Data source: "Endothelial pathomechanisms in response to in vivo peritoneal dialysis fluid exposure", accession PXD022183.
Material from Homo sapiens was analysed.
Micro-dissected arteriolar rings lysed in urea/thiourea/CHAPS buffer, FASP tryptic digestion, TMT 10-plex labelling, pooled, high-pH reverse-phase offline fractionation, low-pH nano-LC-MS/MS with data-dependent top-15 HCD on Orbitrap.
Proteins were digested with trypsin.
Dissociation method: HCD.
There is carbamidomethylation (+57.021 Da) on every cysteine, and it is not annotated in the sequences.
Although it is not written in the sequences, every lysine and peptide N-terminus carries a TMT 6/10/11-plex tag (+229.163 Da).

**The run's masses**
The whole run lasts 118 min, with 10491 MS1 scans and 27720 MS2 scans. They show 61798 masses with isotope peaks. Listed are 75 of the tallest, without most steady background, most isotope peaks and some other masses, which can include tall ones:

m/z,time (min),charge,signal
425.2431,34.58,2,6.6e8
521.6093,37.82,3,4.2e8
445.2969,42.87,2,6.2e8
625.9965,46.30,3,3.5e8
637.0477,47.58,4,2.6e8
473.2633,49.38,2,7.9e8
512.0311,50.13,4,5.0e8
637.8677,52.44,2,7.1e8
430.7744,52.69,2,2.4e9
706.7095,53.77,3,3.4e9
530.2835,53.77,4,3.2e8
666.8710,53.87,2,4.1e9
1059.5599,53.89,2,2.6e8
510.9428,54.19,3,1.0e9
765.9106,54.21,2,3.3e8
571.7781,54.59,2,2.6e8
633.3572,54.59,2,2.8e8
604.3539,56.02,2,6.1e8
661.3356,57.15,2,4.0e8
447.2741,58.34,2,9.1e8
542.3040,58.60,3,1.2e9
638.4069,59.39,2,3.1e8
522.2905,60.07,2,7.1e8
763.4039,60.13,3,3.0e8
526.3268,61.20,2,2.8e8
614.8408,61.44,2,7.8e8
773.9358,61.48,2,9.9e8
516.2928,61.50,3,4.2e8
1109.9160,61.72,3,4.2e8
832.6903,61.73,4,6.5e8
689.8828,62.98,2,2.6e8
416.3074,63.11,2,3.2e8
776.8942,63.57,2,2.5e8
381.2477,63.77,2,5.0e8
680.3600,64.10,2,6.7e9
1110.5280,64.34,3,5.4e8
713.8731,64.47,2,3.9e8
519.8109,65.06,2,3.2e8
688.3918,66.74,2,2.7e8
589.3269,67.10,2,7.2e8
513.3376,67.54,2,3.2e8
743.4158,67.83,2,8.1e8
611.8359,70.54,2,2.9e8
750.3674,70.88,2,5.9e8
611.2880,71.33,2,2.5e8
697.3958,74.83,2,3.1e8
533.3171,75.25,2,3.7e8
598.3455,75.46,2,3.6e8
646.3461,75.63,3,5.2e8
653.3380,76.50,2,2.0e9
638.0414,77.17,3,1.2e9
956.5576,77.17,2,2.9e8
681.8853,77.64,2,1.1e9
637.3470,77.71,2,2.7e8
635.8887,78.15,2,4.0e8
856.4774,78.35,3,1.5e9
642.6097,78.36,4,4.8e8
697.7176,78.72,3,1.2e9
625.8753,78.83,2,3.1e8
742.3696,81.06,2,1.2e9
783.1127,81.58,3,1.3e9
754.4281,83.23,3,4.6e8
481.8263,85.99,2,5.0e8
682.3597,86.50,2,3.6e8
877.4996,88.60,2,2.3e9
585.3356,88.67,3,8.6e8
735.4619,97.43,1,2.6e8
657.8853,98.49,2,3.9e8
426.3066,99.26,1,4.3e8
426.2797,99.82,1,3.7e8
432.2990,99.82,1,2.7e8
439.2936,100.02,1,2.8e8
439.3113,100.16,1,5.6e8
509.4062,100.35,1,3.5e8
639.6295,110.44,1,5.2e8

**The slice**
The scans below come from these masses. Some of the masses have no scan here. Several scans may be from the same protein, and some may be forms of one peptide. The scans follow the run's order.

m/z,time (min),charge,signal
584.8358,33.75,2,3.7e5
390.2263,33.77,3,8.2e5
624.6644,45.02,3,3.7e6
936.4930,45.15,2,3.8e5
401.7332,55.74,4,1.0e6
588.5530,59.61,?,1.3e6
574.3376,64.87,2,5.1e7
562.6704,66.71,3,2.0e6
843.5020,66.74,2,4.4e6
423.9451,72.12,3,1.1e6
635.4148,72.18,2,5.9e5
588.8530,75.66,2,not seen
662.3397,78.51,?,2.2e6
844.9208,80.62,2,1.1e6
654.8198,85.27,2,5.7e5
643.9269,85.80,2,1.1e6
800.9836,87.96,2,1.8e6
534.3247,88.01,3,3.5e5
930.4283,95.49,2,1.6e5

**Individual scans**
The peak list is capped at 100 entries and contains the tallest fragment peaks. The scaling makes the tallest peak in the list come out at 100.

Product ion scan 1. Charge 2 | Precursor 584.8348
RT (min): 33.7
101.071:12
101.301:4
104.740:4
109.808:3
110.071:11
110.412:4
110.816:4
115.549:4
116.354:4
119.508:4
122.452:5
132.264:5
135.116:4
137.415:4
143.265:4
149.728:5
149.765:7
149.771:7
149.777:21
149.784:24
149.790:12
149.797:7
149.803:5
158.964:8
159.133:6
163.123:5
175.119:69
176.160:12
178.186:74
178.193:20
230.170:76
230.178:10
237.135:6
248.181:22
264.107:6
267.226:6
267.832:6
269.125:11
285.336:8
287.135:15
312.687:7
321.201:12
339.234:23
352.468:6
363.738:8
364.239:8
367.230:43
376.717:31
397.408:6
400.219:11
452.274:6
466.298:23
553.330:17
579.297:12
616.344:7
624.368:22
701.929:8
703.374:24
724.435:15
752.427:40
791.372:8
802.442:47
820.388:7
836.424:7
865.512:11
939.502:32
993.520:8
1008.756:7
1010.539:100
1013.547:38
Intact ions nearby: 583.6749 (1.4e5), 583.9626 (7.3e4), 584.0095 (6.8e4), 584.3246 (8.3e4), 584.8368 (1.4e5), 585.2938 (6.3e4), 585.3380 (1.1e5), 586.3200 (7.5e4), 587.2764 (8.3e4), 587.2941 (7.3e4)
ID: HVSAQLER
Assignment confidence: 99%
Close rivals: n/a
Ion assignments: {"175.119": "y1+", "616.344": "y5+", "703.374": "y6+", "802.442": "y7+", "367.230": "b1+", "466.298": "b2+", "553.330": "b3+", "624.368": "b4+", "312.687": "b4++", "752.427": "b5+", "376.717": "b5++", "865.512": "b6+", "287.135": "y2-NH3+", "400.219": "y3-NH3+", "339.234": "a1+", "724.435": "a5+", "101.071": "immonium Q", "110.071": "immonium H", "230.170": "tag ion"}

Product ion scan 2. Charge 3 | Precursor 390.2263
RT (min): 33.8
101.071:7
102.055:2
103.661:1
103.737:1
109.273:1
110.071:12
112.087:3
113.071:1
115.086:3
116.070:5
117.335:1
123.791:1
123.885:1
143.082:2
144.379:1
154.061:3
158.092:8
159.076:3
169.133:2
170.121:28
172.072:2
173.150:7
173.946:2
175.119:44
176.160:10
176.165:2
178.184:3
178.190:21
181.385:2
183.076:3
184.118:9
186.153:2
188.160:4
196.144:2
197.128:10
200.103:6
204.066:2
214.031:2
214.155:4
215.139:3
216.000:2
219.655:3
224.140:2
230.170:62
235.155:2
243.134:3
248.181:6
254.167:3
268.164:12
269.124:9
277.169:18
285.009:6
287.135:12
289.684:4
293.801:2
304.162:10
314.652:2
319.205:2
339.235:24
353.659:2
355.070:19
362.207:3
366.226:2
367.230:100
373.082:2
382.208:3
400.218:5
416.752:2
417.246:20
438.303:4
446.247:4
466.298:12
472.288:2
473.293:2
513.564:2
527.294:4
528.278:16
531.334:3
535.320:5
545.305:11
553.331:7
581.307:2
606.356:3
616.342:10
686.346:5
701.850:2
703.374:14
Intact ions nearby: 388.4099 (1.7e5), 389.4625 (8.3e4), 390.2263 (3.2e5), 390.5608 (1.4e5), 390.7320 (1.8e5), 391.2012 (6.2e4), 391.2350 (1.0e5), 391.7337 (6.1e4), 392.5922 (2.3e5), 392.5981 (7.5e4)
Same neutral mass as scan 1, in a different charge state and at about the same time. The peaks in common include that scan's b1+, b2+, b3+, y1+, y5+ and y6+.
ID: HVSAQLER
Assignment confidence: 99%
Close rivals: n/a
Ion assignments: {"175.119": "y1+", "304.162": "y2+", "417.246": "y3+", "545.305": "y4+", "616.342": "y5+", "703.374": "y6+", "367.230": "b1+", "184.118": "b1++", "466.298": "b2+", "553.331": "b3+", "277.169": "b3++", "158.092": "y1-NH3+", "287.135": "y2-NH3+", "400.218": "y3-NH3+", "527.294": "y4-H2O+", "528.278": "y4-NH3+", "686.346": "y6-NH3+", "535.320": "b3-H2O+", "268.164": "b3-H2O++", "606.356": "b4-H2O+", "339.235": "a1+", "438.303": "a2+", "159.076": "internal-SA", "200.103": "internal-AQ", "215.139": "internal-LE-CO", "243.134": "internal-LE", "101.071": "immonium Q", "102.055": "immonium E", "110.071": "immonium H", "112.087": "immonium R-NH3", "230.170": "tag ion"}

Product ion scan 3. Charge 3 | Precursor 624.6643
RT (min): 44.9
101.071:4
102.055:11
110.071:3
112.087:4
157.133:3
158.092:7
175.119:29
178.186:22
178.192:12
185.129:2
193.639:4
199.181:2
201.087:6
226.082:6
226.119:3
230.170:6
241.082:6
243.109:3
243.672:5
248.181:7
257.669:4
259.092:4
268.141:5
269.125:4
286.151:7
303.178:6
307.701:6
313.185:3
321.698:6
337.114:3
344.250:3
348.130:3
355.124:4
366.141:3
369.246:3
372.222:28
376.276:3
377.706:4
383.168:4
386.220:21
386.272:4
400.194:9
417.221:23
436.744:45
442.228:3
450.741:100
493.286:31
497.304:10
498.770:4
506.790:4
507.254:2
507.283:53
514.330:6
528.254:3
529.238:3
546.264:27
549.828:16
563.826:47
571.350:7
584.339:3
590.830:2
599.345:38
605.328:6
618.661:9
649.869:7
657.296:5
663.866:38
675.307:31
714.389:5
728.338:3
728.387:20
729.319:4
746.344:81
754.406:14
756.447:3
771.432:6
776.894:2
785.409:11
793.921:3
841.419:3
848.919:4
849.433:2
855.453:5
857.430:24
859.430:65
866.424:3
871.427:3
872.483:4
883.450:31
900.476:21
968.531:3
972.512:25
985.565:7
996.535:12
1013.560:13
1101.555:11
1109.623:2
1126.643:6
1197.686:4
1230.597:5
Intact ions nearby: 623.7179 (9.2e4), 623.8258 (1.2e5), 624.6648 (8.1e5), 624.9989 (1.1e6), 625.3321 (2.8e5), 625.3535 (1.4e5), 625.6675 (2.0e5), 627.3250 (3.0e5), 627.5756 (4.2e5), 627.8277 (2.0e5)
ID: RQQEELLAEENQR
Assignment confidence: 99%
Close rivals: n/a
Ion assignments: {"175.119": "y1+", "303.178": "y2+", "417.221": "y3+", "546.264": "y4+", "675.307": "y5+", "746.344": "y6+", "859.430": "y7+", "972.512": "y8+", "1101.555": "y9+", "1230.597": "y10+", "386.272": "b1+", "193.639": "b1++", "514.330": "b2+", "257.669": "b2++", "321.698": "b3++", "771.432": "b4+", "386.220": "b4++", "900.476": "b5+", "450.741": "b5++", "1013.560": "b6+", "507.283": "b6++", "1126.643": "b7+", "563.826": "b7++", "1197.686": "b8+", "599.345": "b8++", "663.866": "b9++", "728.387": "b10++", "785.409": "b11++", "849.433": "b12++", "158.092": "y1-NH3+", "286.151": "y2-NH3+", "400.194": "y3-NH3+", "528.254": "y4-H2O+", "529.238": "y4-NH3+", "657.296": "y5-H2O+", "728.338": "y6-H2O+", "729.319": "y6-NH3+", "841.419": "y7-H2O+", "497.304": "b2-NH3+", "313.185": "b3-NH3++", "754.406": "b4-NH3+", "377.706": "b4-NH3++", "883.450": "b5-NH3+", "442.228": "b5-NH3++", "996.535": "b6-NH3+", "498.770": "b6-NH3++", "1109.623": "b7-NH3+", "590.830": "b8-NH3++", "776.894": "b11-NH3++", "872.483": "a5+", "985.565": "a6+", "618.661": "precursor-H2O+++", "157.133": "internal-LA-CO", "185.129": "internal-LA", "201.087": "internal-AE", "241.082": "internal-EE-H2O", "243.109": "internal-NQ", "259.092": "internal-EE", "101.071": "immonium Q", "102.055": "immonium E", "112.087": "immonium R-NH3", "230.170": "tag ion"}

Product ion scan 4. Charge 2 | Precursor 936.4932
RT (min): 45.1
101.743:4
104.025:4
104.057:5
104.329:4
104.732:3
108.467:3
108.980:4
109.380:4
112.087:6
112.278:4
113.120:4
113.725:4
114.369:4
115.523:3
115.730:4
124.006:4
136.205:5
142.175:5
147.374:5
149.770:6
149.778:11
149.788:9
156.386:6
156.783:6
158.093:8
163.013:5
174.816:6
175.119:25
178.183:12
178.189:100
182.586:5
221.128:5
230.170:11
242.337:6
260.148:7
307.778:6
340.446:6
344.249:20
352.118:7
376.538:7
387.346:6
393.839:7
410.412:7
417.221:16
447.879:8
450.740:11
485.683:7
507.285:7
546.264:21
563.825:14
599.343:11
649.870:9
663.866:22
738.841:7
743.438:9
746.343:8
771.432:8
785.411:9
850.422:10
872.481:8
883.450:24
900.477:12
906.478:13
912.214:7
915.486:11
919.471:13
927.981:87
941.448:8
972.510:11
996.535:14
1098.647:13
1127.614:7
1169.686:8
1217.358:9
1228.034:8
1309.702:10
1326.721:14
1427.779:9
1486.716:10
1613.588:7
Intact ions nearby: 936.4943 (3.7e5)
The same neutral mass as scan 3, in a different charge state and at about the same time. The peaks in common include that scan's b8++, b9++, b11++, y1+, y3+, y4+, y6+ and y8+.
ID: RQQEELLAEENQR
Assignment confidence: 99%
Close rivals: n/a
Ion assignments: {"175.119": "y1+", "417.221": "y3+", "546.264": "y4+", "746.343": "y6+", "972.510": "y8+", "1486.716": "y12+", "771.432": "b4+", "900.477": "b5+", "507.285": "b6++", "563.825": "b7++", "599.343": "b8++", "1326.721": "b9+", "663.866": "b9++", "785.411": "b11++", "158.093": "y1-NH3+", "883.450": "b5-NH3+", "996.535": "b6-NH3+", "1309.702": "b9-NH3+", "743.438": "a4+", "872.481": "a5+", "927.981": "precursor-NH3++", "112.087": "immonium R-NH3", "230.170": "tag ion"}

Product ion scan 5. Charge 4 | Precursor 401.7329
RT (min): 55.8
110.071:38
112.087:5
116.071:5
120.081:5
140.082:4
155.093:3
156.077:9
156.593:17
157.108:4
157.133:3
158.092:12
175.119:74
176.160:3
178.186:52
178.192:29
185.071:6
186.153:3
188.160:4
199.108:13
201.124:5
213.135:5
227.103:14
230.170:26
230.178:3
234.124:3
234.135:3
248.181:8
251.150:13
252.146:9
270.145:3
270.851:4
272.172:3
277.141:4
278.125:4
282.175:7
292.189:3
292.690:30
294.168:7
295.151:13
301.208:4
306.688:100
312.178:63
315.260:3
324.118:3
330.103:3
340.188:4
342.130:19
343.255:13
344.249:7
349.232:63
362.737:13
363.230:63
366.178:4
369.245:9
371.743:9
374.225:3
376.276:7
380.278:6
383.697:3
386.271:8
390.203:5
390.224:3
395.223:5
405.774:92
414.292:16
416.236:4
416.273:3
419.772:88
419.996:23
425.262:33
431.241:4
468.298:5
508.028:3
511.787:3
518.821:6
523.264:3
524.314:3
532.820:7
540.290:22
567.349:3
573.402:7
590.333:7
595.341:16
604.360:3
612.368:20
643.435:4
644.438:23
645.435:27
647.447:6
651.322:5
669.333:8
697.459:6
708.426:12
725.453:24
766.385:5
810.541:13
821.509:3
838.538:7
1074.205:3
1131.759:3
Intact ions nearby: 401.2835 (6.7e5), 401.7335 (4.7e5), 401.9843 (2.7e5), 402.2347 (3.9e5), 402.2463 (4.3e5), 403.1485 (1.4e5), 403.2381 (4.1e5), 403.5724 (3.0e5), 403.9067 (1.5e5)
ID: RPELIPEDLHR
Assignment confidence: 99%
Close rivals: n/a
Ion assignments: {"175.119": "y1+", "312.178": "y2+", "156.593": "y2++", "425.262": "y3+", "213.135": "y3++", "540.290": "y4+", "669.333": "y5+", "766.385": "y6+", "383.697": "y6++", "386.271": "b1+", "612.368": "b3+", "306.688": "b3++", "725.453": "b4+", "363.230": "b4++", "838.538": "b5+", "419.772": "b5++", "468.298": "b6++", "532.820": "b7++", "590.333": "b8++", "157.108": "y1-H2O+", "158.092": "y1-NH3+", "294.168": "y2-H2O+", "295.151": "y2-NH3+", "523.264": "y4-NH3+", "651.322": "y5-H2O+", "595.341": "b3-NH3+", "708.426": "b4-NH3+", "821.509": "b5-NH3+", "697.459": "a4+", "810.541": "a5+", "199.108": "internal-PE-CO", "227.103": "internal-PE", "251.150": "internal-LH", "324.118": "internal-PED-H2O", "340.188": "internal-PEL", "342.130": "internal-PED", "366.178": "internal-DLH", "110.071": "immonium H", "112.087": "immonium R-NH3", "230.170": "tag ion"}

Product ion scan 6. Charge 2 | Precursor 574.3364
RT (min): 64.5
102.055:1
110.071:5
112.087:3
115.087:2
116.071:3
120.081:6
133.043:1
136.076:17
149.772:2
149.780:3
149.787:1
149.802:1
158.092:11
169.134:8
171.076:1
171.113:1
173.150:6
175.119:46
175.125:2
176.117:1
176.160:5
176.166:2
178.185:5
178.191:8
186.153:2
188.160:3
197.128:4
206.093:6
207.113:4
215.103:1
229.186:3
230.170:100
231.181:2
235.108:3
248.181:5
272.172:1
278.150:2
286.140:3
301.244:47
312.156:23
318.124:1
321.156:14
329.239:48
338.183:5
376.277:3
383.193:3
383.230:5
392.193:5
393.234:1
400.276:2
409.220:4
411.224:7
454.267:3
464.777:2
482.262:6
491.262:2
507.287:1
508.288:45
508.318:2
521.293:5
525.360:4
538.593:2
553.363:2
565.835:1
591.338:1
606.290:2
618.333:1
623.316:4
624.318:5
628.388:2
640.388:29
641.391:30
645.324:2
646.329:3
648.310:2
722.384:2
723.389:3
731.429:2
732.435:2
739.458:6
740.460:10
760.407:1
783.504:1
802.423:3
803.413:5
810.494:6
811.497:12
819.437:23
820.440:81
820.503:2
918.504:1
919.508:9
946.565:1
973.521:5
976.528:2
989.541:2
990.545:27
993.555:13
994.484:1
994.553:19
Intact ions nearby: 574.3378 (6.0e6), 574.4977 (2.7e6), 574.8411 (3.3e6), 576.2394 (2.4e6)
ID: VPVDVAYR
Assignment confidence: 99%
Close rivals: n/a
Ion assignments: {"175.119": "y1+", "338.183": "y2+", "409.220": "y3+", "508.288": "y4+", "623.316": "y5+", "722.384": "y6+", "819.437": "y7+", "329.239": "b1+", "525.360": "b3+", "640.388": "b4+", "739.458": "b5+", "810.494": "b6+", "158.092": "y1-NH3+", "321.156": "y2-NH3+", "392.193": "y3-NH3+", "491.262": "y4-NH3+", "606.290": "y5-NH3+", "301.244": "a1+", "169.134": "internal-PV-CO", "171.113": "internal-VA", "197.128": "internal-PV", "207.113": "internal-AY-CO", "215.103": "internal-VD", "235.108": "internal-AY", "286.140": "internal-DVA", "312.156": "internal-PVD", "411.224": "internal-PVDV", "482.262": "internal-PVDVA", "645.324": "internal-PVDVAY", "112.087": "immonium R-NH3", "136.076": "immonium Y", "230.170": "tag ion"}

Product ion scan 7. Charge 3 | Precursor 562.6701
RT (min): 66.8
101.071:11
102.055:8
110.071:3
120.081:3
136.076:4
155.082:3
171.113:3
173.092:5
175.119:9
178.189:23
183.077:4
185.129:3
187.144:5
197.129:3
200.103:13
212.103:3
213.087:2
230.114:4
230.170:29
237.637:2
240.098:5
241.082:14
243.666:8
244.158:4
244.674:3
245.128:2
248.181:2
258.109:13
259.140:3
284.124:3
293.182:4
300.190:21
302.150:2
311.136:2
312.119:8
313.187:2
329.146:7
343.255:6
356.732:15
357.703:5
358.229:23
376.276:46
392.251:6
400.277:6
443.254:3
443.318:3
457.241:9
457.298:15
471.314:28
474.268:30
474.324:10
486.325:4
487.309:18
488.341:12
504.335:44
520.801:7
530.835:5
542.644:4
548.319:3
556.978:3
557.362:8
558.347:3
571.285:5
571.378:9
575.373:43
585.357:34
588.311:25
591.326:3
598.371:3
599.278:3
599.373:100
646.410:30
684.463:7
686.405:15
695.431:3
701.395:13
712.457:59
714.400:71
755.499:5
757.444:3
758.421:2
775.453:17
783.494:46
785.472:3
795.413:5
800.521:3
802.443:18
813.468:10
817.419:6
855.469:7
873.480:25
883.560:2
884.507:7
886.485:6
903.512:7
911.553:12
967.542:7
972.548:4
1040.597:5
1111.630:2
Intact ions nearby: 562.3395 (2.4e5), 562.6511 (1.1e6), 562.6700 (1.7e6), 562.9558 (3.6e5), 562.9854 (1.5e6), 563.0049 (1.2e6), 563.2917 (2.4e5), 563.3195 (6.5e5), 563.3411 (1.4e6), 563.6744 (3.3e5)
ID: QLQLAQEAAQK
Assignment confidence: 99%
Close rivals: n/a
Ion assignments: {"376.276": "y1+", "504.335": "y2+", "575.373": "y3+", "646.410": "y4+", "775.453": "y5+", "903.512": "y6+", "358.229": "b1+", "471.314": "b2+", "599.373": "b3+", "712.457": "b4+", "783.494": "b5+", "911.553": "b6+", "1040.597": "b7+", "1111.630": "b8+", "486.325": "y2-H2O+", "487.309": "y2-NH3+", "244.158": "y2-NH3++", "557.362": "y3-H2O+", "558.347": "y3-NH3+", "757.444": "y5-H2O+", "758.421": "y5-NH3+", "886.485": "y6-NH3+", "443.254": "y6-H2O++", "695.431": "b4-NH3+", "443.318": "a2+", "571.378": "a3+", "684.463": "a4+", "755.499": "a5+", "883.560": "a6+", "185.129": "internal-LA", "200.103": "internal-AQ", "230.114": "internal-QE-CO", "240.098": "internal-QE-H2O", "258.109": "internal-QE", "311.136": "internal-AQE-H2O", "313.187": "internal-QLA", "329.146": "internal-AQE", "101.071": "immonium Q", "102.055": "immonium E", "230.170": "tag ion"}
Likely also present: LGGQEVATLNPTTR, 3+, precursor 562.65. Ions: y1+ 175.119, b2+ 400.277, b3+ 457.298, y4+ 474.268, b4+ 585.357, y5+ 588.311, y6+ 701.395, b5+ 714.400, y7+ 802.443, b6+ 813.468, y8+ 873.480, b7+ 884.507, y9+ 972.548

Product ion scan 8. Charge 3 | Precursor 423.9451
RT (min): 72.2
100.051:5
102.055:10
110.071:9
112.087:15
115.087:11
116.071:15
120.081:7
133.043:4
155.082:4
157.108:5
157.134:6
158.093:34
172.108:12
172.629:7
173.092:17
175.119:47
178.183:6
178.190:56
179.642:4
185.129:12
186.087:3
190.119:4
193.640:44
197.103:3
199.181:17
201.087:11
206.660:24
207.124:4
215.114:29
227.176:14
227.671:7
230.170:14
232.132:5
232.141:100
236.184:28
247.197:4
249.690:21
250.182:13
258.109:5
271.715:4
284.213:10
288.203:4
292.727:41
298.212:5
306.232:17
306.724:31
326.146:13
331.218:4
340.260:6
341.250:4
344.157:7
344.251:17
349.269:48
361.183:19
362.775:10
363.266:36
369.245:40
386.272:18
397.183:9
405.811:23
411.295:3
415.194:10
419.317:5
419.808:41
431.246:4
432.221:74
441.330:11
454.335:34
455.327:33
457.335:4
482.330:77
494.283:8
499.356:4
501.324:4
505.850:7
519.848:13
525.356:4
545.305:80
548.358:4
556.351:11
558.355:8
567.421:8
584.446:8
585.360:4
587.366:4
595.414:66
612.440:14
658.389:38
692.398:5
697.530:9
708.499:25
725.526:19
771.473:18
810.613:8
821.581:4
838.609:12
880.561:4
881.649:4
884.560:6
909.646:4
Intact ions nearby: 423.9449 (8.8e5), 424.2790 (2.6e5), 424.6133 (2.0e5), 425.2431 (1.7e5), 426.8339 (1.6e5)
ID: RIILLAEGR
Assignment confidence: 99%
Close rivals: n/a
Ion assignments: {"175.119": "y1+", "232.141": "y2+", "361.183": "y3+", "432.221": "y4+", "545.305": "y5+", "658.389": "y6+", "771.473": "y7+", "884.560": "y8+", "386.272": "b1+", "193.640": "b1++", "499.356": "b2+", "250.182": "b2++", "612.440": "b3+", "306.724": "b3++", "725.526": "b4+", "363.266": "b4++", "838.609": "b5+", "419.808": "b5++", "909.646": "b6+", "455.327": "b6++", "519.848": "b7++", "548.358": "b8++", "157.108": "y1-H2O+", "158.093": "y1-NH3+", "215.114": "y2-NH3+", "344.157": "y3-NH3+", "415.194": "y4-NH3+", "482.330": "b2-NH3+", "595.414": "b3-NH3+", "298.212": "b3-NH3++", "708.499": "b4-NH3+", "821.581": "b5-NH3+", "411.295": "b5-NH3++", "584.446": "a3+", "697.530": "a4+", "810.613": "a5+", "881.649": "a6+", "157.134": "internal-LA-CO", "173.092": "internal-AE-CO", "185.129": "internal-LA", "199.181": "internal-II-CO", "201.087": "internal-AE", "227.176": "internal-II", "258.109": "internal-AEG", "340.260": "internal-IIL", "102.055": "immonium E", "112.087": "immonium R-NH3", "230.170": "tag ion"}

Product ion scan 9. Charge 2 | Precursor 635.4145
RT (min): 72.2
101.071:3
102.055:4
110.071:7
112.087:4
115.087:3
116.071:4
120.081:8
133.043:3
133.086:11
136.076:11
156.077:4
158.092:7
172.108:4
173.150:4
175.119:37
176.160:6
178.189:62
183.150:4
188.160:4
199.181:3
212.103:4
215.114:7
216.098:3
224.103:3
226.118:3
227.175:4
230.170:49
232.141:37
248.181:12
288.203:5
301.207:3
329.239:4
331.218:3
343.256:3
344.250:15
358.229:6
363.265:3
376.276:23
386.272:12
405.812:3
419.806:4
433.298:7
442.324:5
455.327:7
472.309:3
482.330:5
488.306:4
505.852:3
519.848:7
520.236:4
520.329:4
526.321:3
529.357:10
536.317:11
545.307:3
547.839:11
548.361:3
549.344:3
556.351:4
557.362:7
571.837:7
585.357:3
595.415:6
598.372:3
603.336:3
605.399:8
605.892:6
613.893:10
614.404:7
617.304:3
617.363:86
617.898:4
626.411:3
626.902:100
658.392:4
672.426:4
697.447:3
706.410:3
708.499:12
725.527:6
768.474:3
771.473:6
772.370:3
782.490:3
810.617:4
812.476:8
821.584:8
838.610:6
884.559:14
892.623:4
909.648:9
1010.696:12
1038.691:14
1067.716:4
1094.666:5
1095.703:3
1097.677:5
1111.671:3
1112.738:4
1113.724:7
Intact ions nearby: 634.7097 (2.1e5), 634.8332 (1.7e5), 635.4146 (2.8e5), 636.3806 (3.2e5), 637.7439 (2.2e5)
Same neutral mass as scan 8, in a different charge state and at about the same time. Recurring here: scan 8's b7++, b8++, y1+, y2+, y5+, y6+, y7+ and y8+.
ID: RIILLAEGR
Assignment confidence: 99%
Close rivals: n/a
Ion assignments: {"175.119": "y1+", "232.141": "y2+", "545.307": "y5+", "658.392": "y6+", "771.473": "y7+", "884.559": "y8+", "386.272": "b1+", "725.527": "b4+", "363.265": "b4++", "838.610": "b5+", "419.806": "b5++", "909.648": "b6+", "455.327": "b6++", "1038.691": "b7+", "519.848": "b7++", "1095.703": "b8+", "548.361": "b8++", "158.092": "y1-NH3+", "215.114": "y2-NH3+", "482.330": "b2-NH3+", "595.415": "b3-NH3+", "708.499": "b4-NH3+", "821.584": "b5-NH3+", "892.623": "b6-NH3+", "810.617": "a5+", "1010.696": "a7+", "1067.716": "a8+", "626.411": "precursor-H2O++", "626.902": "precursor-NH3++", "102.055": "immonium E", "112.087": "immonium R-NH3", "230.170": "tag ion"}

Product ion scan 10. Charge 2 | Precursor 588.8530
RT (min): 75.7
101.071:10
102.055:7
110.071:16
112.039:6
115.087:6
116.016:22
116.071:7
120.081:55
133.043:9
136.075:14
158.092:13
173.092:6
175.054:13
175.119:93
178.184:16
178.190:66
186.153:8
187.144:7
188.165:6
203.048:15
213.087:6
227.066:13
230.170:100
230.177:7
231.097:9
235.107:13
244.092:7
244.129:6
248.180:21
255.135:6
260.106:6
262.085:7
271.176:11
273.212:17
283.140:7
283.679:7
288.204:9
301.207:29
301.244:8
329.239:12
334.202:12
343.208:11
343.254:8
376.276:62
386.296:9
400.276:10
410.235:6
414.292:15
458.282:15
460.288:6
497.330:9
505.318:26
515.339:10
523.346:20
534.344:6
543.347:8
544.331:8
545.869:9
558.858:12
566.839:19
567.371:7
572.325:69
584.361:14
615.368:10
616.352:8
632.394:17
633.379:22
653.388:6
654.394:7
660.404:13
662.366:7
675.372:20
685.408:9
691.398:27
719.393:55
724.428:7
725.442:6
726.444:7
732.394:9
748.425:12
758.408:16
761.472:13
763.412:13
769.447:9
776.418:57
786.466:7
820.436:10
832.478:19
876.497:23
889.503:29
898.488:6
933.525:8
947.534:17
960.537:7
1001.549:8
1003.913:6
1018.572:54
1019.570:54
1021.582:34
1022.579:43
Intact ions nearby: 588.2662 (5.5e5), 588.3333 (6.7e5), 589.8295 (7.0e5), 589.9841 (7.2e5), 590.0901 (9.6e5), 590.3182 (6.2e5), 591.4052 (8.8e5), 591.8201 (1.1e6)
ID: ALTCTLLR
Assignment confidence: 99%
Close rivals: n/a
Ion assignments: {"175.119": "y1+", "288.204": "y2+", "662.366": "y5+", "763.412": "y6+", "876.497": "y7+", "301.207": "b1+", "414.292": "b2+", "515.339": "b3+", "675.372": "b4+", "776.418": "b5+", "889.503": "b6+", "158.092": "y1-NH3+", "271.176": "y2-NH3+", "497.330": "b3-H2O+", "758.408": "b5-H2O+", "273.212": "a1+", "386.296": "a2+", "748.425": "a5+", "133.043": "immonium C(cam)", "230.170": "tag ion"}

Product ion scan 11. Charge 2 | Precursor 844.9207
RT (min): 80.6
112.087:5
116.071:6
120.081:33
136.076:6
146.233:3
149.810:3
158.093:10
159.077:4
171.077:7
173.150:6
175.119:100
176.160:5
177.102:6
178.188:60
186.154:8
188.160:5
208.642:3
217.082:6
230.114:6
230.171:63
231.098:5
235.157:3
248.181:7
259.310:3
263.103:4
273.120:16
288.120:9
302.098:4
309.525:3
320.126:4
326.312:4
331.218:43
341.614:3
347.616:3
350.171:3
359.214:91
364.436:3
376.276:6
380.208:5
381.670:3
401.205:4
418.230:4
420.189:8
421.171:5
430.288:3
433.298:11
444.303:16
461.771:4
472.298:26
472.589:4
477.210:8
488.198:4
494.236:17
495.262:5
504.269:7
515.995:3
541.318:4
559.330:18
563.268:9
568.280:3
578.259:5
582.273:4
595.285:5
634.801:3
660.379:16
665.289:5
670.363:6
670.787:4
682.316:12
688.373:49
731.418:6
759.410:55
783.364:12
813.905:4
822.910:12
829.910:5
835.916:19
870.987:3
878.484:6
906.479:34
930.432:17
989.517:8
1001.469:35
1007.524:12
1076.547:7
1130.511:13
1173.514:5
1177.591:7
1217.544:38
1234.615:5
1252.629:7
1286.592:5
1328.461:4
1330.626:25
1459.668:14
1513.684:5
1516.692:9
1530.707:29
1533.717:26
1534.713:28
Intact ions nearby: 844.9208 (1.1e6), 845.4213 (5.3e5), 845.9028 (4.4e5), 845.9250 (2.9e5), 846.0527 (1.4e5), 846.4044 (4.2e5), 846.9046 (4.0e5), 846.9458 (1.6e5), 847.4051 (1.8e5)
ID: EISEAFTSTGFDR
Assignment confidence: 99%
Close rivals: n/a
Ion assignments: {"175.119": "y1+", "494.236": "y4+", "595.285": "y5+", "682.316": "y6+", "783.364": "y7+", "930.432": "y8+", "1001.469": "y9+", "1130.511": "y10+", "1217.544": "y11+", "1330.626": "y12+", "359.214": "b1+", "472.298": "b2+", "559.330": "b3+", "688.373": "b4+", "759.410": "b5+", "906.479": "b6+", "1007.524": "b7+", "1252.629": "b10+", "158.093": "y1-NH3+", "273.120": "y2-NH3+", "420.189": "y3-NH3+", "477.210": "y4-NH3+", "578.259": "y5-NH3+", "665.289": "y6-NH3+", "541.318": "b3-H2O+", "670.363": "b4-H2O+", "989.517": "b7-H2O+", "1076.547": "b8-H2O+", "1177.591": "b9-H2O+", "1234.615": "b10-H2O+", "331.218": "a1+", "444.303": "a2+", "660.379": "a4+", "731.418": "a5+", "878.484": "a6+", "835.916": "precursor-H2O++", "159.077": "internal-TG", "217.082": "internal-SE", "263.103": "internal-FD", "288.120": "internal-SEA", "320.126": "internal-GFD", "401.205": "internal-ISEA", "421.171": "internal-TGFD", "112.087": "immonium R-NH3", "120.081": "immonium F", "230.171": "tag ion"}

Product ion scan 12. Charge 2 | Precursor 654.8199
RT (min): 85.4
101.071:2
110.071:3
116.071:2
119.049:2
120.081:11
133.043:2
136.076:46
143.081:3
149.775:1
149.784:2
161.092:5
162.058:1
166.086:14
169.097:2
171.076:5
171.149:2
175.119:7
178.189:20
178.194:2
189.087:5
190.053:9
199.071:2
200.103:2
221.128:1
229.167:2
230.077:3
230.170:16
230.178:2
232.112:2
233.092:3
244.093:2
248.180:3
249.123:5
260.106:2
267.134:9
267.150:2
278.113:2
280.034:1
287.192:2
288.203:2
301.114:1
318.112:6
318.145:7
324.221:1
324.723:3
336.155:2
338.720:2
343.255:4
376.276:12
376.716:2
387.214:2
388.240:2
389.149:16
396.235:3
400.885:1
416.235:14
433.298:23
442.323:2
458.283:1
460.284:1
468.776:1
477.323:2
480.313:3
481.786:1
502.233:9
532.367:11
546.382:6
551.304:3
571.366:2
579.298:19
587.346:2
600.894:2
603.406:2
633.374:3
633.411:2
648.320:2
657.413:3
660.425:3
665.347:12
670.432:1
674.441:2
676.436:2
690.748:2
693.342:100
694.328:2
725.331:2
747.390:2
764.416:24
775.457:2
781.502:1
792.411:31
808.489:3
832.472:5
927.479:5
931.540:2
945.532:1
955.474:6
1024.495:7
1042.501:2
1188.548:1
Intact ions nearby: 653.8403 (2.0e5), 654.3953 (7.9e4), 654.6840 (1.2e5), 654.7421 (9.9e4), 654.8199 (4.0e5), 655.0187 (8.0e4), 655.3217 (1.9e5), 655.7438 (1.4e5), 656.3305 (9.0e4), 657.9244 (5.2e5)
ID: GEYNVYSTF
Assignment confidence: 99%
Close rivals: n/a
Ion assignments: {"166.086": "y1+", "267.134": "y2+", "287.192": "b1+", "416.235": "b2+", "579.298": "b3+", "693.342": "b4+", "792.411": "b5+", "955.474": "b6+", "1042.501": "b7+", "249.123": "y2-H2O+", "336.155": "y3-H2O+", "1024.495": "b7-H2O+", "388.240": "a2+", "551.304": "a3+", "665.347": "a4+", "764.416": "a5+", "927.479": "a6+", "161.092": "internal-ST-CO", "171.076": "internal-ST-H2O", "189.087": "internal-ST", "278.113": "internal-YN", "120.081": "immonium F", "136.076": "immonium Y", "230.170": "tag ion"}

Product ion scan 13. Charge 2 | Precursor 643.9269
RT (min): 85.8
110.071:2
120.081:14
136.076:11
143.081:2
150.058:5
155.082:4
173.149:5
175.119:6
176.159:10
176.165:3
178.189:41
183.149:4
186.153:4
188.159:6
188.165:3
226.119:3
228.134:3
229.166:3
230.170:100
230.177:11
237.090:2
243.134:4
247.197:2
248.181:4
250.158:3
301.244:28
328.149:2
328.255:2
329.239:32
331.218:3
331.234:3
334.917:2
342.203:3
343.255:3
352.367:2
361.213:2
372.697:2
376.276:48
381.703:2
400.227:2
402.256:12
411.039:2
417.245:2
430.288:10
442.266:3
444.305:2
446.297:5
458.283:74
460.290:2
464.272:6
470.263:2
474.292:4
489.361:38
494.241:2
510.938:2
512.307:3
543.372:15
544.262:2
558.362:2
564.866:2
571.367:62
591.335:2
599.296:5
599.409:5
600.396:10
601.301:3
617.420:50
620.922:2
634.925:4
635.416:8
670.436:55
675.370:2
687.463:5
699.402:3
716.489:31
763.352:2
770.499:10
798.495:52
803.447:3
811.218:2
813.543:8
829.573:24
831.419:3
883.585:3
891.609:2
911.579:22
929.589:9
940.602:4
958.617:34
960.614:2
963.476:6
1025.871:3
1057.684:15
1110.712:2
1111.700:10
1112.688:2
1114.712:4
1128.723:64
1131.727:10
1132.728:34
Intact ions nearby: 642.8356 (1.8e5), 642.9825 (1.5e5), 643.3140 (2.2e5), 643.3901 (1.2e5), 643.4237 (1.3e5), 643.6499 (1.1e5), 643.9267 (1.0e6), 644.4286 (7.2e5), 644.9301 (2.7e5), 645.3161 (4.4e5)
ID: VELVQLK
Assignment confidence: 99%
Close rivals: n/a
Ion assignments: {"376.276": "y1+", "489.361": "y2+", "617.420": "y3+", "716.489": "y4+", "829.573": "y5+", "958.617": "y6+", "329.239": "b1+", "458.283": "b2+", "571.367": "b3+", "670.436": "b4+", "798.495": "b5+", "911.579": "b6+", "599.409": "y3-H2O+", "600.396": "y3-NH3+", "940.602": "y6-H2O+", "301.244": "a1+", "430.288": "a2+", "543.372": "a3+", "770.499": "a5+", "883.585": "a6+", "634.925": "precursor-H2O++", "635.416": "precursor-NH3++", "228.134": "internal-VQ", "243.134": "internal-EL", "342.203": "internal-ELV", "470.263": "internal-ELVQ", "230.170": "tag ion"}

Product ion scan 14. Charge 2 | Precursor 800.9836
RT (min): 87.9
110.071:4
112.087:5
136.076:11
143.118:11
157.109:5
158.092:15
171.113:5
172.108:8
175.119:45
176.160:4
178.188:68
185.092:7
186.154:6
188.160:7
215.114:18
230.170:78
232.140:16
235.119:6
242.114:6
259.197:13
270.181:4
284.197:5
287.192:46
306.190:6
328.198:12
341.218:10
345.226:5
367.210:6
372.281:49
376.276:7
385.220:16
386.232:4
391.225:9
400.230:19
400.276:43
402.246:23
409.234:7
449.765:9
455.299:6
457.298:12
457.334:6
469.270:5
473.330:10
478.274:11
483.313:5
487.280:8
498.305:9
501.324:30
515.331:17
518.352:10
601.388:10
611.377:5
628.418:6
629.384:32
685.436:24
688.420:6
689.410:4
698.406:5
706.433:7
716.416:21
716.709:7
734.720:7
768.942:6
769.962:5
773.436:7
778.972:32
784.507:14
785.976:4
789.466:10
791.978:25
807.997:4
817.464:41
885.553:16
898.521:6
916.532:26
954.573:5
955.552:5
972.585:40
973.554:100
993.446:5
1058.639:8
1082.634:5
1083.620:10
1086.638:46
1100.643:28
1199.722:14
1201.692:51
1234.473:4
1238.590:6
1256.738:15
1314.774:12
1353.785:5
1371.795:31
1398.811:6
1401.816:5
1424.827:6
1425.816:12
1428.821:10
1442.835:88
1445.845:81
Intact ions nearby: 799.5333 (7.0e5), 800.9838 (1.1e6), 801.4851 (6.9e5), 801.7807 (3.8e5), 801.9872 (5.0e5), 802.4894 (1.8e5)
ID: GLTQSTVGIIGLGR
Assignment confidence: 99%
Close rivals: n/a
Ion assignments: {"175.119": "y1+", "232.140": "y2+", "345.226": "y3+", "402.246": "y4+", "515.331": "y5+", "628.418": "y6+", "685.436": "y7+", "784.507": "y8+", "885.553": "y9+", "972.585": "y10+", "1100.643": "y11+", "1201.692": "y12+", "1314.774": "y13+", "287.192": "b1+", "400.276": "b2+", "501.324": "b3+", "629.384": "b4+", "716.416": "b5+", "817.464": "b6+", "916.532": "b7+", "973.554": "b8+", "1086.638": "b9+", "1199.722": "b10+", "1256.738": "b11+", "157.109": "y1-H2O+", "158.092": "y1-NH3+", "215.114": "y2-NH3+", "328.198": "y3-NH3+", "385.220": "y4-NH3+", "498.305": "y5-NH3+", "954.573": "y10-H2O+", "1082.634": "y11-H2O+", "1083.620": "y11-NH3+", "483.313": "b3-H2O+", "611.377": "b4-H2O+", "698.406": "b5-H2O+", "898.521": "b7-H2O+", "955.552": "b8-H2O+", "259.197": "a1+", "372.281": "a2+", "473.330": "a3+", "601.388": "a4+", "688.420": "a5+", "789.466": "a6+", "1058.639": "a9+", "791.978": "precursor-H2O++", "143.118": "internal-GI-CO", "171.113": "internal-GI", "270.181": "internal-VGI", "284.197": "internal-GII", "341.218": "internal-GIIG", "112.087": "immonium R-NH3", "230.170": "tag ion"}

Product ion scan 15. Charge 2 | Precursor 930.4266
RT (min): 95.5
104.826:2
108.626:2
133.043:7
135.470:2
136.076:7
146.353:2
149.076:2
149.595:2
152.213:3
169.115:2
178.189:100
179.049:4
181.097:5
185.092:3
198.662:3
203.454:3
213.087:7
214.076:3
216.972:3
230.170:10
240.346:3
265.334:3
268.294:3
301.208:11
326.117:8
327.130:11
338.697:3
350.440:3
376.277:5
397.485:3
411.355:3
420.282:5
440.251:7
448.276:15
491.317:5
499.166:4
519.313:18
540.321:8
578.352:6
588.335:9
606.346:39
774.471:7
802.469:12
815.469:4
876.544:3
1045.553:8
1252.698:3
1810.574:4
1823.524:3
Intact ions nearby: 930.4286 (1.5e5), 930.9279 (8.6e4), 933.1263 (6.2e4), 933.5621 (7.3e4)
ID: AFASPVENPDNYCF
Assignment confidence: 99%
Close rivals: n/a
Ion assignments: {"326.117": "y2+", "301.208": "b1+", "448.276": "b2+", "519.313": "b3+", "606.346": "b4+", "802.469": "b6+", "1045.553": "b8+", "588.335": "b4-H2O+", "420.282": "a2+", "491.317": "a3+", "578.352": "a4+", "774.471": "a6+", "327.130": "internal-NPD", "133.043": "immonium C(cam)", "136.076": "immonium Y", "230.170": "tag ion"}

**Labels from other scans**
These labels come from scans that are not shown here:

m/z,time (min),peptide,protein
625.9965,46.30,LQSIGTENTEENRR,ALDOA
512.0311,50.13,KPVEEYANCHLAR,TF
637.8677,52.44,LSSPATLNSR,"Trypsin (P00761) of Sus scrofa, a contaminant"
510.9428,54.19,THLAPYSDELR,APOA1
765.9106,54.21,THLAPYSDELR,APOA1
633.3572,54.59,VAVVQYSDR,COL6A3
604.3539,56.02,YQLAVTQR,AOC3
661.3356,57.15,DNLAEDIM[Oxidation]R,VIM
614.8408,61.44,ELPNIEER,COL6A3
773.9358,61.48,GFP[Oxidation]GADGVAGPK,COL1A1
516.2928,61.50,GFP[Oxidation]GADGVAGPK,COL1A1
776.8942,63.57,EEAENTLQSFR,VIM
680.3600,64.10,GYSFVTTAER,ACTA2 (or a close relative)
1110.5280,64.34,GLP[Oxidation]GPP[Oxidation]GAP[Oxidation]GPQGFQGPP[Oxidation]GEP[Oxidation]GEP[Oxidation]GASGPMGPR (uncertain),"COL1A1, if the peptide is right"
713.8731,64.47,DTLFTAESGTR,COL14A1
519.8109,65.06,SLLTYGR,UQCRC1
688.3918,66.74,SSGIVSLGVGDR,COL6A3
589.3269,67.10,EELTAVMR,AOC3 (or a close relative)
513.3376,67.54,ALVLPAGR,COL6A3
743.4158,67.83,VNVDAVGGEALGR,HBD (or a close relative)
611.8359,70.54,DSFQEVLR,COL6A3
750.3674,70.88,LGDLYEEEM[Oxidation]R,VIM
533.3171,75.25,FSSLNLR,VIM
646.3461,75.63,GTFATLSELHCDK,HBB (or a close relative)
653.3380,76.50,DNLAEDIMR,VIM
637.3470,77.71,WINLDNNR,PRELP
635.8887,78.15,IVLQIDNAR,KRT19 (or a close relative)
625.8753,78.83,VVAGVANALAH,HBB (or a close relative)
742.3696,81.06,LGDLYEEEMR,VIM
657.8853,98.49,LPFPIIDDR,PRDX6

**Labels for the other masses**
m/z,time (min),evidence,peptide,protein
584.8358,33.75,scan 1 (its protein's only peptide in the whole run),HVSAQLER,CTNND1 (rests on one peptide)
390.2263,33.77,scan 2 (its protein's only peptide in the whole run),HVSAQLER,CTNND1 (rests on one peptide)
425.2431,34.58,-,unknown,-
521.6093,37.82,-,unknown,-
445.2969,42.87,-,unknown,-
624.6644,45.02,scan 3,RQQEELLAEENQR,PLEC
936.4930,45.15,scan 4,RQQEELLAEENQR,PLEC
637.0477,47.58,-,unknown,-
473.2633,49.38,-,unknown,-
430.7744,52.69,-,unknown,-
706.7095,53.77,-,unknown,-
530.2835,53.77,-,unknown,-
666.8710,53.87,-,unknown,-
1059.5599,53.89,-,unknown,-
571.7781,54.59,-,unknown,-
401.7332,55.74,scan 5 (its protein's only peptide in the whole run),RPELIPEDLHR,ARHGEF12 (rests on one peptide)
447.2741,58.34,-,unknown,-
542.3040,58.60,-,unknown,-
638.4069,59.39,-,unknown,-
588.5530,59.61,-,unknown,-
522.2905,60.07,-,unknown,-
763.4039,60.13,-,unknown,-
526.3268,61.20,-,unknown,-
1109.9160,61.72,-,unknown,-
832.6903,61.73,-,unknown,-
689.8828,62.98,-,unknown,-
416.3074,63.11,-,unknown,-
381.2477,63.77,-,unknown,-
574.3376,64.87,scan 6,VPVDVAYR,PLEC (or a close relative)
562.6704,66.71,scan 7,QLQLAQEAAQK,PLEC
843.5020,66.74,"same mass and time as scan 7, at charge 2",QLQLAQEAAQK,PLEC
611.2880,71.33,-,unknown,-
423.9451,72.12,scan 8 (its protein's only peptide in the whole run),RIILLAEGR,AHCY (rests on one peptide)
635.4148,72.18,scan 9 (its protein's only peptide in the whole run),RIILLAEGR,AHCY (rests on one peptide)
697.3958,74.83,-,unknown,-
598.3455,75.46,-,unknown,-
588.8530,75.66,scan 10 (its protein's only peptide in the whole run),ALTCTLLR,METTL16 (rests on one peptide)
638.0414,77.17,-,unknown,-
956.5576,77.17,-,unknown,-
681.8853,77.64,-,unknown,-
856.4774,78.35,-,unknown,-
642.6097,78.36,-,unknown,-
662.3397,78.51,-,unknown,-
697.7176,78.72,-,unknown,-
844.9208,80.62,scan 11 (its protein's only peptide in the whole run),EISEAFTSTGFDR,BCL2L13 (rests on one peptide)
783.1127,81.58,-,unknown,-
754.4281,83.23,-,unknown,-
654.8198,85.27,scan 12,GEYNVYSTF,PPP2R2A (or a close relative)
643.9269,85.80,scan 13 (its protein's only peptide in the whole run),VELVQLK,PRKG1 (rests on one peptide)
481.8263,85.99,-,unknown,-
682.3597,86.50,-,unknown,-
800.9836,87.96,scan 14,GLTQSTVGIIGLGR,GRHPR
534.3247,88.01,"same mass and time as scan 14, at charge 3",GLTQSTVGIIGLGR,GRHPR
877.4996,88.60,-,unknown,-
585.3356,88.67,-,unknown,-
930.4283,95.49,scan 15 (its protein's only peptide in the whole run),AFASPVENPDNYCF,CD36 (rests on one peptide)
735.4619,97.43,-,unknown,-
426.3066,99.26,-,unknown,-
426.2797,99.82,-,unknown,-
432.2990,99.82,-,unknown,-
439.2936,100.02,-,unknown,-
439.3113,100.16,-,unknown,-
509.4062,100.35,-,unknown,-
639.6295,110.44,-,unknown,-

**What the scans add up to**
- Scans 3, 4, 6 and 7: 3 peptides of Plectin (PLEC, Q15149). These scans cover residues 2172-2182, 2718-2730 and 2961-2968 of its 4684 residues. 1 of the peptides could also come from a close relative.